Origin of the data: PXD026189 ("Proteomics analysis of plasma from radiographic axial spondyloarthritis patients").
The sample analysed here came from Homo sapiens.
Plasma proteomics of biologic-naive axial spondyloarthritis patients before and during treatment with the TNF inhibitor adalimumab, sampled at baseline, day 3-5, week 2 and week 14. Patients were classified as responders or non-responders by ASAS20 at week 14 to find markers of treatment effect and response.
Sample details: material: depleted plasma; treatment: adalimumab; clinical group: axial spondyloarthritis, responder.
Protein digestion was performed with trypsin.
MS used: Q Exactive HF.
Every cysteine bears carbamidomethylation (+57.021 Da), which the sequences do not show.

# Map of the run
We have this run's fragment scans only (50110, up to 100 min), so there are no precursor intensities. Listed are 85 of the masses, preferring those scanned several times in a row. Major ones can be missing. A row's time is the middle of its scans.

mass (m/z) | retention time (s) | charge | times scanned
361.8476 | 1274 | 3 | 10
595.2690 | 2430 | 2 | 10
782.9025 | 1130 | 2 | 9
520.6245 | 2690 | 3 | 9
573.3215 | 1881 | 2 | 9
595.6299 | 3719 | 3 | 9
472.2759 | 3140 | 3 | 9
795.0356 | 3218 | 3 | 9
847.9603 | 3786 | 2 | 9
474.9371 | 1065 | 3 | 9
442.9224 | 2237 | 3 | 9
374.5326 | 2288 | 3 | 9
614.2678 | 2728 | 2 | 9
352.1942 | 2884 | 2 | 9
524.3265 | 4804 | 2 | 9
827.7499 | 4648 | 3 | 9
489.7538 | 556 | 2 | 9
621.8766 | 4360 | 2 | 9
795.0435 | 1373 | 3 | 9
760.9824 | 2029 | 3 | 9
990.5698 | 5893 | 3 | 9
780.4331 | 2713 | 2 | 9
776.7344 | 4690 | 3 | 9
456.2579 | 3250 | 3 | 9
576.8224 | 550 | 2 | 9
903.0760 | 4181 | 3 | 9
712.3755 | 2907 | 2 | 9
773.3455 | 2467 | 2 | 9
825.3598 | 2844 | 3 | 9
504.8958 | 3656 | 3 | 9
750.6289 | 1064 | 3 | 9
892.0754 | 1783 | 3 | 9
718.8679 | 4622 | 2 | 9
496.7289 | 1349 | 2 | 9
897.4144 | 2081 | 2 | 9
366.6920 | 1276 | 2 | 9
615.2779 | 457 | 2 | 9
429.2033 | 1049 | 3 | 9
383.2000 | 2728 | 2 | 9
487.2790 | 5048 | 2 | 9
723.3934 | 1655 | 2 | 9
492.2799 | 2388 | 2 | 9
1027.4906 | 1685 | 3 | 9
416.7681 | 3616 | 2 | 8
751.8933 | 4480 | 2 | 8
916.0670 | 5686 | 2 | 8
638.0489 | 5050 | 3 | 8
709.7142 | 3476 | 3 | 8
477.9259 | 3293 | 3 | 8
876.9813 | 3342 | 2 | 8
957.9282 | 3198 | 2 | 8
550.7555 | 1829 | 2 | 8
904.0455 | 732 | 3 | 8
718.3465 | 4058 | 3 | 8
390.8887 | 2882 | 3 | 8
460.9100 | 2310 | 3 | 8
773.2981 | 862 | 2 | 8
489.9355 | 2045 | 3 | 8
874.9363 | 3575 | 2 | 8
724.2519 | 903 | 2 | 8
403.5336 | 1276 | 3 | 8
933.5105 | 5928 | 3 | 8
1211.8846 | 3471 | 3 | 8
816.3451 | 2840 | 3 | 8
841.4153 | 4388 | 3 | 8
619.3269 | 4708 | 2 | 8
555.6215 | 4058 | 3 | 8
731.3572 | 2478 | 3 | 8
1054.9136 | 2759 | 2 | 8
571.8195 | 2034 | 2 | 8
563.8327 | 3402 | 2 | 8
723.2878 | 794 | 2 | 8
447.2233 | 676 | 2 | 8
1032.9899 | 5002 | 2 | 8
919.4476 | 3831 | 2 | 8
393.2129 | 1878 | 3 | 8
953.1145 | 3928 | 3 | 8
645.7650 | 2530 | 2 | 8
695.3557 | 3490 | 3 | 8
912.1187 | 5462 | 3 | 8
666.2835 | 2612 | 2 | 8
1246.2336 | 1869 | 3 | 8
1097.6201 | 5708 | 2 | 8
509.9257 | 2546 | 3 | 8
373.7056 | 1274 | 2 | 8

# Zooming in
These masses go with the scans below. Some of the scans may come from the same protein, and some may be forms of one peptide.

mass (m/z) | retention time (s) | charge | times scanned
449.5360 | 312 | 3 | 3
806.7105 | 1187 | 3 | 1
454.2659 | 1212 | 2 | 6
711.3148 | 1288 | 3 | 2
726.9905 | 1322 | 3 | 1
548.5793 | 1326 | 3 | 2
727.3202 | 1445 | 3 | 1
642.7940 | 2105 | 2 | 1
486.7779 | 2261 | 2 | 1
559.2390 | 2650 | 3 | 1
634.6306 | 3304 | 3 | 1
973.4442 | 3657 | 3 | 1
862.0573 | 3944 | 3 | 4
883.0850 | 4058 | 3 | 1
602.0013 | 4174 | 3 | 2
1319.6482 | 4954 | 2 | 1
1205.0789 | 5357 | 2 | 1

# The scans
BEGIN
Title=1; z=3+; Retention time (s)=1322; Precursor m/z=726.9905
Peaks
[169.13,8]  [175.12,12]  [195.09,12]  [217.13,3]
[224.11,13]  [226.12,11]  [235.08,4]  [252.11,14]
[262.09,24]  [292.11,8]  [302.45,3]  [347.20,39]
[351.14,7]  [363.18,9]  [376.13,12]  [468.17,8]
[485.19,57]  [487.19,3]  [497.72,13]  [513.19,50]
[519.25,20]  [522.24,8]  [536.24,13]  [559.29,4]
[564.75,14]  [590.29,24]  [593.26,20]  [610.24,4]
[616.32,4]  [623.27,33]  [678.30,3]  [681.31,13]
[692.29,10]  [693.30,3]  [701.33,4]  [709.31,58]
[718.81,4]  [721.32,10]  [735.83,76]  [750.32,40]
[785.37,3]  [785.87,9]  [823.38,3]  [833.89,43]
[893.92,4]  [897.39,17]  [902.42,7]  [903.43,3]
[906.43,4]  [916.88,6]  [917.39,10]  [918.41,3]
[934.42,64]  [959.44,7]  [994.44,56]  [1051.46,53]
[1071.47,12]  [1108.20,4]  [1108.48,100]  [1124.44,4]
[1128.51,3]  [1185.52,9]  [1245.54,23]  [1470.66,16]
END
Peak assignments: 175.12 y1, 195.09 int HG, 224.11 int NH-CO, 226.12 int PQ, 252.11 int NH, 262.09 b2, 347.20 y3, 363.18 int PQH, 376.13 b3, 485.19 a4, 497.72 y9^2, 513.19 b4, 519.25 y5, 536.24 b9^2, 559.29 int PVPQH, 564.75 b10^2, 590.29 y6, 593.26 b11^2, 610.24 b5, 616.32 int PVPQHG, 623.27 y12^2, 678.30 y13-H2O^2, 681.31 a6, 692.29 b6-NH3, 709.31 b6, 721.32 parent-NH3^3, 735.83 y14^2, 750.32 y7, 785.37 y15^2, 833.89 y16^2, 897.39 y8, 902.42 y17^2, 906.43 a8, 916.88 b17^2, 917.39 b8-NH3, 934.42 b8, 959.44 y18^2, 994.44 y9, 1051.46 y10, 1071.47 b9, 1108.48 y11, 1128.51 b10, 1185.52 b11, 1245.54 y12, 1470.66 y14
Proposed peptides:
* TCNHPVPQHGGPFCAGDATR (prob. 99%)
From: Properdin (CFP, P27918)

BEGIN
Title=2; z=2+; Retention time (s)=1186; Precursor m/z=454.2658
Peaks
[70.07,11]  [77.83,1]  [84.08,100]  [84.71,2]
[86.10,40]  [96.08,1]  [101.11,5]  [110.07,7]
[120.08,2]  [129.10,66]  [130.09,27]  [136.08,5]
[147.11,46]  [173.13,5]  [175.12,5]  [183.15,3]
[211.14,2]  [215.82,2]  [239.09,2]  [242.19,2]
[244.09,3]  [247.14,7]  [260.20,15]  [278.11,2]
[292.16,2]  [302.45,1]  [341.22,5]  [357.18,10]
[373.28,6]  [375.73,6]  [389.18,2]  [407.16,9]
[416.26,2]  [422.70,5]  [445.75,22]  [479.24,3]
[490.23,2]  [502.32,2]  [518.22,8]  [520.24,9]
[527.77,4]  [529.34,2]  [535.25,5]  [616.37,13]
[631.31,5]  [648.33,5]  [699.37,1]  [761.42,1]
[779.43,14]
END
Peak assignments: 84.08 imm. K-NH3, 86.10 imm. L/I, 101.11 a1, 129.10 y1-H2O, 130.09 y1-NH3, 136.08 imm. Y, 147.11 y1, 242.19 y2-H2O, 244.09 int NE, 260.20 y2, 278.11 int YN, 292.16 b2, 357.18 int NEL, 373.28 y3, 389.18 b3-NH3, 407.16 int YNE, 445.75 parent-NH3^2, 502.32 y4, 518.22 b4-NH3, 535.25 b4, 616.37 y5, 631.31 b5-NH3, 648.33 b5, 761.42 b6, 779.43 y6
Proposed peptides:
* KYNELLK (prob. 99%)
From: Clusterin (CLU, P10909)

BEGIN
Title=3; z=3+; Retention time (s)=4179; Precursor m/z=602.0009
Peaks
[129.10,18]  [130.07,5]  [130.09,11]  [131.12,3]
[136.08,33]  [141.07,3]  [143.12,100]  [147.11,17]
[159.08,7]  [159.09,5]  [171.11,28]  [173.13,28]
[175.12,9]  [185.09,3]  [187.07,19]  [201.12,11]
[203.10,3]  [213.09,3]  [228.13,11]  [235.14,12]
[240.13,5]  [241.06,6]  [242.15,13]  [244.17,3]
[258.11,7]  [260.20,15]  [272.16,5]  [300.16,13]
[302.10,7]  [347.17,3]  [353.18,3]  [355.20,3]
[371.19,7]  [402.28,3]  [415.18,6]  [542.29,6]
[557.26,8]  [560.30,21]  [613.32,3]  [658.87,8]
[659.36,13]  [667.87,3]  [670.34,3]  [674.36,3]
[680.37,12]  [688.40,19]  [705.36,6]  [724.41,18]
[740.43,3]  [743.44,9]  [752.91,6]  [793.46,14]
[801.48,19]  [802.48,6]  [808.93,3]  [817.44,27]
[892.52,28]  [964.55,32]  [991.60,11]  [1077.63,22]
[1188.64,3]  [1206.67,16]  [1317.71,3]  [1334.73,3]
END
Peak assignments: 129.10 y1-H2O, 130.09 y1-NH3, 136.08 imm. Y, 143.12 a2, 147.11 y1, 159.08 int GE-CO, 171.11 b2, 187.07 int GE, 228.13 b3, 242.15 int LQ, 258.11 int QE, 260.20 y2, 300.16 int LGE, 353.18 int ELQ-H2O, 371.19 int ELQ, 542.29 y5-H2O, 560.30 y5, 658.87 y11-H2O^2, 659.36 y11-NH3^2, 667.87 y11^2, 688.40 y6, 724.41 y12^2, 801.48 y7, 808.93 y14-NH3^2, 817.44 y14^2, 964.55 y8, 1077.63 y9, 1206.67 y10, 1317.71 y11-NH3, 1334.73 y11
Proposed peptides:
* GLGELQELYLKGNELK (prob. 99%)
From: Platelet glycoprotein Ib alpha chain (GP1BA, P07359)
Probably mixed in: ETAVDGELVVLYDVKR (3+), giving 175.12 y1, 402.28 y3, 680.37 y5, 793.46 y6, 892.52 y7, 991.60 y8

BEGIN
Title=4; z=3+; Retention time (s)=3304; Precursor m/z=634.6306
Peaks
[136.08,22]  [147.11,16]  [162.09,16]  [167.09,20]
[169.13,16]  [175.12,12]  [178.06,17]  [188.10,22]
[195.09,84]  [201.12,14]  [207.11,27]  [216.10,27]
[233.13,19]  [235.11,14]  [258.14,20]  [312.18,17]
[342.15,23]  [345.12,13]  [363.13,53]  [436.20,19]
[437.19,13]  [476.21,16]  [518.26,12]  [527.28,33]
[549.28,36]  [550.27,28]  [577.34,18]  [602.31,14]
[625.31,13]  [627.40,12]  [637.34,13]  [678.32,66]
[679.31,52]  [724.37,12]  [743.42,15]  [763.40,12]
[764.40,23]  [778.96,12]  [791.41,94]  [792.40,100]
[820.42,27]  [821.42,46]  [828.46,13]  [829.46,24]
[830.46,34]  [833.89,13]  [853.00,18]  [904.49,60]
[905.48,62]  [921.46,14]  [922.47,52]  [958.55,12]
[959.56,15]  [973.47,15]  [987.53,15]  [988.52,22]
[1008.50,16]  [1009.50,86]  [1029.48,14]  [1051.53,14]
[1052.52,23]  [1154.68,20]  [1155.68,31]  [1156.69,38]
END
Peak assignments: no assignments
Proposed peptides: unknown

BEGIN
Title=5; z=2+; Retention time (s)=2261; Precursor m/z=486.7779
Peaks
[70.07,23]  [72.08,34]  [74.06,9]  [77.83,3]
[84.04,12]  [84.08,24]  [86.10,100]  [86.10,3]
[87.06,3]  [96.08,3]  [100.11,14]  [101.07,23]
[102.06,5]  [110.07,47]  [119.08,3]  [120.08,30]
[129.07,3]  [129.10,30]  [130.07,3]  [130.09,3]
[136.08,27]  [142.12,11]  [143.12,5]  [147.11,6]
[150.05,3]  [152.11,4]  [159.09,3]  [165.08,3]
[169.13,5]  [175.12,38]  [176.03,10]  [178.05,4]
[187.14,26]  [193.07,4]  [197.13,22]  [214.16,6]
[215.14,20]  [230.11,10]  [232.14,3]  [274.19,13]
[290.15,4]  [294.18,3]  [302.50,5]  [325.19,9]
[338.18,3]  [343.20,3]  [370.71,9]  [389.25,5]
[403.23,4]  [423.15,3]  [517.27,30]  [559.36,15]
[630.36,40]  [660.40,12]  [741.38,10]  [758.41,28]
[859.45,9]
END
Peak assignments: 74.06 imm. T, 84.04 imm. Q-NH3, 86.10 imm. L/I, 87.06 imm. N, 101.07 imm. Q, 175.12 y1, 187.14 a2, 197.13 b2-H2O, 215.14 b2, 230.11 int TQ, 290.15 y2, 325.19 b3-H2O, 343.20 b3, 370.71 y6-H2O^2, 403.23 y3, 517.27 y4, 630.36 y5, 741.38 y6-NH3, 758.41 y6, 859.45 y7
Proposed peptides:
* LTQLNLDR (prob. 99%)
From: Platelet glycoprotein Ib alpha chain (GP1BA, P07359)

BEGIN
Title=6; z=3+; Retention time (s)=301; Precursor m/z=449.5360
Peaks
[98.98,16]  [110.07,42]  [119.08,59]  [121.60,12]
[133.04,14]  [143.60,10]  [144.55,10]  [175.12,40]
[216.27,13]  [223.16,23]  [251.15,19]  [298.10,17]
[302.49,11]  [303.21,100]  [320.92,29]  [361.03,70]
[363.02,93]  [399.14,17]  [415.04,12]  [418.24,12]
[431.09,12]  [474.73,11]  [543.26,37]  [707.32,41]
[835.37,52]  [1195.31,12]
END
Peak assignments: 110.07 imm. H, 133.04 imm. C(cam), 143.60 y2-NH3^2, 175.12 y1, 223.16 int HI-CO, 251.15 int HI, 298.10 int CH, 303.21 y2, 399.14 b3, 418.24 y3, 474.73 y7^2, 543.26 y8^2, 707.32 y5, 835.37 y6
Proposed peptides:
* TCHIQECDKR (prob. 99%)
From: Thrombospondin-1 (THBS1, P07996)

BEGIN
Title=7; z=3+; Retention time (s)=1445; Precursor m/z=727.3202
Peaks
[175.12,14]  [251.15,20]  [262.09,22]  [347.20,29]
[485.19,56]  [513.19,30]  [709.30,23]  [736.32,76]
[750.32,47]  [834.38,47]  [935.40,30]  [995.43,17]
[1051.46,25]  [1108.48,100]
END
Relative to scan 1, this peptide measures about 0.99 Da heavier. The peaks in common include scan 1's b2, b4, b6, y1, y3, y7, y10 and y11. Moved by the same mass, divided by the ion's charge: that scan's b8 to 935.40, y14^2 to 736.32, y16^2 to 834.38.
Peak assignments: 175.12 y1, 262.09 b2, 347.20 y3, 485.19 a4, 513.19 b4, 709.30 b6, 736.32 y14^2, 750.32 y7, 834.38 y16^2, 935.40 b8, 1051.46 y10, 1108.48 y11
Proposed peptides:
* TCNHPVPQ(deam)HGGPFCAGDATR (prob. 85%)
From: Properdin (CFP, P27918)

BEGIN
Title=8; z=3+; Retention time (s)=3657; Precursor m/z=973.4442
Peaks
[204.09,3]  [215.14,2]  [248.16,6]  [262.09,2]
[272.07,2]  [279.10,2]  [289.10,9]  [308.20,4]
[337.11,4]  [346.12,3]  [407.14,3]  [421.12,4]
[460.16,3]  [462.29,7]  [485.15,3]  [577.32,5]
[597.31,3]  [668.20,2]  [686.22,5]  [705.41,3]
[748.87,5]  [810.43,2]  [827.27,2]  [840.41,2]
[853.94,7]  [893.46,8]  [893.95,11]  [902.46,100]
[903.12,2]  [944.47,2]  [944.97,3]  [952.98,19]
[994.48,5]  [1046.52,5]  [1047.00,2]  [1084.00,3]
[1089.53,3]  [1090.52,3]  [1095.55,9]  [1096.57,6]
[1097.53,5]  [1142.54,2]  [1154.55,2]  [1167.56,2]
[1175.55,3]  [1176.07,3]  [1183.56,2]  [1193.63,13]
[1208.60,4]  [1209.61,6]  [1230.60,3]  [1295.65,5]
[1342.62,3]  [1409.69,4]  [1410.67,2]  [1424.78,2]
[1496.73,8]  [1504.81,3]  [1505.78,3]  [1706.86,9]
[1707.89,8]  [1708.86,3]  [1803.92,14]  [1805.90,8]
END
Peak assignments: no assignments
Proposed peptides: unassigned

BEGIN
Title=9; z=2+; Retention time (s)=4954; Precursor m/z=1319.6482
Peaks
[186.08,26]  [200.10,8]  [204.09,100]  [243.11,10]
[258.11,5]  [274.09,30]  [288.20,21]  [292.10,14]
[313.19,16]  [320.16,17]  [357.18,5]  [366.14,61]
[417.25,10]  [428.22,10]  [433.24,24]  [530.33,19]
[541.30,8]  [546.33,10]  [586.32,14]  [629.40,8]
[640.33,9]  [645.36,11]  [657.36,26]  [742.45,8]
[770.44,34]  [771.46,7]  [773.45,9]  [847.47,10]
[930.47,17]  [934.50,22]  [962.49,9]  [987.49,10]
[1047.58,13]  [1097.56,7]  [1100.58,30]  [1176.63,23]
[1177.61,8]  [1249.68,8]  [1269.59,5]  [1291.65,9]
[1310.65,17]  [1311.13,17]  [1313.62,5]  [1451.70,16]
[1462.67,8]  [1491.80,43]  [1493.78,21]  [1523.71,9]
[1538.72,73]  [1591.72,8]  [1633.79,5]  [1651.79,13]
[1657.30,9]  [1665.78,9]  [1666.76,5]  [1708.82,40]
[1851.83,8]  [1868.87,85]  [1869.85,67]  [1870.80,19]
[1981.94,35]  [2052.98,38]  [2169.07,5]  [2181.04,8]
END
Peak assignments: 200.10 int QA, 288.20 y2, 313.19 int LQA, 357.18 int DLQ, 417.25 y3, 428.22 int DLQA, 530.33 y4, 586.32 b5, 629.40 y5, 640.33 b6-NH3, 657.36 b6, 742.45 a7, 770.44 b7, 847.47 y7, 930.47 b8, 934.50 y8, 987.49 b9, 1047.58 y9, 1100.58 b10, 1176.63 y10, 1291.65 y11, 1310.65 parent-H2O^2, 1311.13 parent-NH3^2, 1451.70 y12, 1462.67 b13, 1538.72 y13, 1591.72 b14, 1633.79 y14-H2O, 1651.79 y14, 1708.82 y15, 1851.83 y16-NH3, 1868.87 y16, 1981.94 y17, 2052.98 y18, 2181.04 y19
Proposed peptides:
* TKDLQAICGISCDELSSMVLELR (prob. 99%)
From: Thrombospondin-1 (THBS1, P07996)

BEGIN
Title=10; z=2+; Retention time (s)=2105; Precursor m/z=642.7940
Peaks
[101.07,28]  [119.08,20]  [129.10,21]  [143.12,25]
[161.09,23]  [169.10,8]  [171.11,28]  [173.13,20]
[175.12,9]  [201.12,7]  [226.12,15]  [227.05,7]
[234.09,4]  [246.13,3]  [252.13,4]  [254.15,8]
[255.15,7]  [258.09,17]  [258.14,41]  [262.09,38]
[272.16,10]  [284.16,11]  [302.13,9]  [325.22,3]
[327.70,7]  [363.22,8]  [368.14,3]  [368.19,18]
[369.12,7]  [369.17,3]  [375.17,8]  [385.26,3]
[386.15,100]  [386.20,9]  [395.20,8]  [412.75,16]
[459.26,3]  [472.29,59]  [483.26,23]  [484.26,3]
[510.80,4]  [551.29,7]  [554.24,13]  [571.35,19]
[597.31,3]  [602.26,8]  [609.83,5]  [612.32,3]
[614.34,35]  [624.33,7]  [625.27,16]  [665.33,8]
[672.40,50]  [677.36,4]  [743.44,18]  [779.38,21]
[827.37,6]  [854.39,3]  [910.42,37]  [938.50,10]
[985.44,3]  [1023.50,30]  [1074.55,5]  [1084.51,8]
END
Peak assignments: 175.12 y1, 234.09 a2, 262.09 b2, 375.17 b3, 395.20 y3, 551.29 y5, 665.33 y6, 779.38 y7, 910.42 y8, 1023.50 y9
Proposed peptides:
* TCIMNNGVGYR (prob. 99%)
From: Hepatocyte growth factor-like protein (MST1, P26927)

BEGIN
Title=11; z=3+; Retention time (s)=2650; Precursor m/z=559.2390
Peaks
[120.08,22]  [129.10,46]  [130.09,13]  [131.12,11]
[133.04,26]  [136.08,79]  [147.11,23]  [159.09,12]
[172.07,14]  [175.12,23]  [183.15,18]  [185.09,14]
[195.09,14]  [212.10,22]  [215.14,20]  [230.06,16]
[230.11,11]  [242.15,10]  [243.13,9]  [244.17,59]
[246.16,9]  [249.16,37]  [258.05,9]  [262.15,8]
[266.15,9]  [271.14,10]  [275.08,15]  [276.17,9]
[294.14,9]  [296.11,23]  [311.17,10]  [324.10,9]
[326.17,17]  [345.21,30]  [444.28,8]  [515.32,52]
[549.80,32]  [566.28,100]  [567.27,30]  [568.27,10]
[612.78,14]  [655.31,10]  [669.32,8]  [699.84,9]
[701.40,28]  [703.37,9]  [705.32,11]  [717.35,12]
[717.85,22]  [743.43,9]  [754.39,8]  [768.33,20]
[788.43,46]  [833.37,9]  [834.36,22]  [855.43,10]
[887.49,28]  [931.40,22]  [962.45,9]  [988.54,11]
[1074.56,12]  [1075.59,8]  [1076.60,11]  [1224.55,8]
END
Peak assignments: 133.04 a1, 136.08 imm. Y, 175.12 y1, 258.05 b2-NH3, 275.08 b2, 566.28 y4, 768.33 y6, 931.40 y7
Proposed peptides:
* CNYLGHYSDPMYR (prob. 90%)
From: Thrombospondin-1 (THBS1, P07996)

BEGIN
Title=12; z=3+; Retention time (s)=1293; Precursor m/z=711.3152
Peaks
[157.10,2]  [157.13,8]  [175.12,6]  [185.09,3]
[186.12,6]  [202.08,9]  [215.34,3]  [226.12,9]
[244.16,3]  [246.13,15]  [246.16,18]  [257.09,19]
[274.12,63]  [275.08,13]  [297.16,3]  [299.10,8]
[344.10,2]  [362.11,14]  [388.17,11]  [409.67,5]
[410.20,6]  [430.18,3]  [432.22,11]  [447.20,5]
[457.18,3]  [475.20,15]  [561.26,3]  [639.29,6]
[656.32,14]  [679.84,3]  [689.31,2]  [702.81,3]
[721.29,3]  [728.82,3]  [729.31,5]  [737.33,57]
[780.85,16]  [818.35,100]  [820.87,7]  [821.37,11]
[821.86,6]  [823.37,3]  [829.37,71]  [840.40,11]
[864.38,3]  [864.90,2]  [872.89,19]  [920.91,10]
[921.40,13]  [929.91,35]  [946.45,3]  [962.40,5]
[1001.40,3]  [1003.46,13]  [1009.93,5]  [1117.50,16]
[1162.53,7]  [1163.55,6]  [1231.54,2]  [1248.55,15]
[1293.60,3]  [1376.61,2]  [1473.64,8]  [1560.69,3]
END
Peak assignments: 157.10 int SP-CO, 175.12 y1, 185.09 int SP, 186.12 int GK, 202.08 int NS, 226.12 int PQ, 246.13 a2, 246.16 y2, 274.12 b2, 275.08 int CN, 344.10 int CNS-H2O, 362.11 int CNS, 388.17 b3, 409.67 y7^2, 410.20 int PSPQ, 432.22 y4, 447.20 a4, 457.18 b4-H2O, 475.20 b4, 561.26 y5, 656.32 int PQMNGK, 721.29 y6, 728.82 y13-NH3^2, 737.33 y13^2, 780.85 y14^2, 818.35 y7, 820.87 y15-NH3^2, 821.37 y15-NH3^2 13C, 829.37 y15^2, 864.38 y16-NH3^2, 872.89 y16^2, 920.91 y17-H2O^2, 921.40 y17-NH3^2, 929.91 y17^2, 946.45 y8, 1003.46 y9, 1009.93 y18^2, 1117.50 y10, 1248.55 y11, 1376.61 y12, 1560.69 y14
Proposed peptides:
* LCNSPSPQMNGKPCEGEAR (prob. 99%)
From: Thrombospondin-1 (THBS1, P07996)

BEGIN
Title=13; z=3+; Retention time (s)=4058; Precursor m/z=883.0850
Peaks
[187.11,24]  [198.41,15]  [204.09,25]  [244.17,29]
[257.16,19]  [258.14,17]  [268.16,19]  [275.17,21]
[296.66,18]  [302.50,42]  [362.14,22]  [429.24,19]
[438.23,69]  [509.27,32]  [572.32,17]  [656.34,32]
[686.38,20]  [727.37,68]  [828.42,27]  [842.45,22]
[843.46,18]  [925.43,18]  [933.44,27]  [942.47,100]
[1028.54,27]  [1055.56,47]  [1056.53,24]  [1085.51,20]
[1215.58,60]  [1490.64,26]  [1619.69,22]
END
Peak assignments: 187.11 int VS, 257.16 y2-H2O, 258.14 y2-NH3, 275.17 y2, 438.23 y3, 509.27 y4, 572.32 b5, 656.34 y5, 686.38 b7, 727.37 y6, 828.42 y7, 842.45 b9, 925.43 y8-NH3, 942.47 y8, 1055.56 y9, 1215.58 y10, 1490.64 y12, 1619.69 y13
Proposed peptides:
* CKGLLGGGVSVEDCCLNTAFAYQK (prob. 98%)
From: Properdin (CFP, P27918)

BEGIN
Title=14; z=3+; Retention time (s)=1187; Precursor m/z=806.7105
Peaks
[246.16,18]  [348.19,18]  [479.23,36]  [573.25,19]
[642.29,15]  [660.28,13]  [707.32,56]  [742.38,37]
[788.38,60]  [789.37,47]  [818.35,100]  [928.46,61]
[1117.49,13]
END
Peak assignments: 246.16 y2, 642.29 b11-NH3^2, 818.35 y7, 928.46 b8, 1117.49 y10
Proposed peptides:
* IRLCNSPSPQM(ox)NGKPCEGEAR picked at isotope +1 (prob. 55%)
From: Thrombospondin-1 (THBS1, P07996), if the peptide is right

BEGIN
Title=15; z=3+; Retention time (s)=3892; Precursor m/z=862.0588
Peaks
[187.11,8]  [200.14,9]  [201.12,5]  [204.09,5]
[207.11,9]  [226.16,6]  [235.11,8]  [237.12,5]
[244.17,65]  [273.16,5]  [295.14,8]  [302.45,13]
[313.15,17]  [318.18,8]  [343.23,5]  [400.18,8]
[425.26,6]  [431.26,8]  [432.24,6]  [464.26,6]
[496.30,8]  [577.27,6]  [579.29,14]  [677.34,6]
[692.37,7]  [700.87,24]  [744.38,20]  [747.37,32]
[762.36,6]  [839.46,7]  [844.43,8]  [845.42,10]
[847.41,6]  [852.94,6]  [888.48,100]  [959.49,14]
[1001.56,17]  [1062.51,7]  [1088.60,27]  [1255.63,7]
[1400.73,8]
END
Peak assignments: no assignments
Proposed peptides: unassigned

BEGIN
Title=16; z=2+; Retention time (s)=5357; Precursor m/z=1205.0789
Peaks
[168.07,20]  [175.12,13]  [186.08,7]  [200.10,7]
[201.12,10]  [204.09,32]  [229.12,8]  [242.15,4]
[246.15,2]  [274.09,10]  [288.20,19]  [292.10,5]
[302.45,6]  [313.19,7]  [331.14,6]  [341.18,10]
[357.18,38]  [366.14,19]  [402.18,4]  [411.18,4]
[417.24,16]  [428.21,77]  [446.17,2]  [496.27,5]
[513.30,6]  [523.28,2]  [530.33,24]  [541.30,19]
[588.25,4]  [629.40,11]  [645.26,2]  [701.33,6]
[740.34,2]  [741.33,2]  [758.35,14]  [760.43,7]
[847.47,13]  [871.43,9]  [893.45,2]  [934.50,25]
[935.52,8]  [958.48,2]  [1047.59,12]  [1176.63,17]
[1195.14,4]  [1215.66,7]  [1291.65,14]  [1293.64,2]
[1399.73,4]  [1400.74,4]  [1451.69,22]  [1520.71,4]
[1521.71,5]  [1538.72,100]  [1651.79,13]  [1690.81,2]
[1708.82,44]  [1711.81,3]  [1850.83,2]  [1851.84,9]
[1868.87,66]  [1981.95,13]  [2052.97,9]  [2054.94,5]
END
Against scan 9, the neutral mass is about 229.14 Da lighter. Shared peaks include that scan's y11, y12, y13, y14, y15, y16, y17 and y18. Shifted by that mass: scan 9's b5 to 357.18 (b3 here), b6 to 428.21 (b4 here), b7 to 541.30 (b5 here), b8 to 701.33 (b6 here), b9 to 758.35 (b7 here).
Peak assignments: 175.12 y1, 200.10 int QA, 201.12 a2, 229.12 b2, 242.15 int LQ, 288.20 y2, 313.19 int LQA, 331.14 int ICG, 357.18 b3, 402.18 int AICG, 411.18 b4-NH3, 417.24 y3, 428.21 b4, 513.30 y4-NH3, 523.28 b5-H2O, 530.33 y4, 541.30 b5, 629.40 y5, 701.33 b6, 740.34 b7-H2O, 741.33 b7-NH3, 758.35 b7, 760.43 y6, 847.47 y7, 871.43 b8, 934.50 y8, 958.48 b9, 1047.59 y9, 1176.63 y10, 1291.65 y11, 1451.69 y12, 1520.71 y13-H2O, 1521.71 y13-NH3, 1538.72 y13, 1651.79 y14, 1690.81 y15-H2O, 1708.82 y15, 1850.83 y16-H2O, 1851.84 y16-NH3, 1868.87 y16, 1981.95 y17, 2052.97 y18
Proposed peptides:
* DLQAICGISCDELSSMVLELR (prob. 99%)
From: Thrombospondin-1 (THBS1, P07996)

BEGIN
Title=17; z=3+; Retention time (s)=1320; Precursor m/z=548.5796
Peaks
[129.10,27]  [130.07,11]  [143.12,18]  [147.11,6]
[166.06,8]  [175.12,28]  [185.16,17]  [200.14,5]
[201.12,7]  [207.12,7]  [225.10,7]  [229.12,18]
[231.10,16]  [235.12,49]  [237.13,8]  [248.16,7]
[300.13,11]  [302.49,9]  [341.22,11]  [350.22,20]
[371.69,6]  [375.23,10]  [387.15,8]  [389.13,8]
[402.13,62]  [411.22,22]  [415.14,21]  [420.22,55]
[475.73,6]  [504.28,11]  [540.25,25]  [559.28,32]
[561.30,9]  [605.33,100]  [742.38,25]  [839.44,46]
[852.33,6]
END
Peak assignments: no assignments
Proposed peptides: no reliable match

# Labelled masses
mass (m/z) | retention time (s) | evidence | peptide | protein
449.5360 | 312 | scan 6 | TCHIQECDKR | THBS1
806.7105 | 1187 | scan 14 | IRLCNSPSPQM(ox)NGKPCEGEAR picked at isotope +1 (uncertain) | THBS1, if the peptide is right
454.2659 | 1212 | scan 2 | KYNELLK | CLU
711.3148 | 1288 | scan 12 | LCNSPSPQMNGKPCEGEAR | THBS1
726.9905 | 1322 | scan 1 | TCNHPVPQHGGPFCAGDATR | CFP
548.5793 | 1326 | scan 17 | unknown | -
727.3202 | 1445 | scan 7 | TCNHPVPQ(deam)HGGPFCAGDATR | CFP
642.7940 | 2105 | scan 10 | TCIMNNGVGYR | MST1
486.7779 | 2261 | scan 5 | LTQLNLDR | GP1BA
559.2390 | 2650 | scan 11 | CNYLGHYSDPMYR | THBS1
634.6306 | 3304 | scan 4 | unknown | -
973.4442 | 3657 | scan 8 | unknown | -
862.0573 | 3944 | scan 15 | unknown | -
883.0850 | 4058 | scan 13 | CKGLLGGGVSVEDCCLNTAFAYQK | CFP
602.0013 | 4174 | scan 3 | GLGELQELYLKGNELK | GP1BA
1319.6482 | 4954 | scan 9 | TKDLQAICGISCDELSSMVLELR | THBS1
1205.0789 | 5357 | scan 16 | DLQAICGISCDELSSMVLELR | THBS1

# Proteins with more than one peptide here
- Scans 1, 7 and 13: 2 peptides of Properdin (CFP, P27918). These scans cover residues 43-66 and 283-302 of its 469 residues.
- Scans 3 and 5: 2 peptides of Platelet glycoprotein Ib alpha chain (GP1BA, P07359). These scans cover residues 73-80 and 138-153 of its 652 residues.
- Scans 6, 9, 11, 12 and 16: 5 peptides of Thrombospondin-1 (THBS1, P07996). These scans cover residues 263-285, 422-431, 461-479 and 663-675 of its 1170 residues. Scan 14 may belong here too.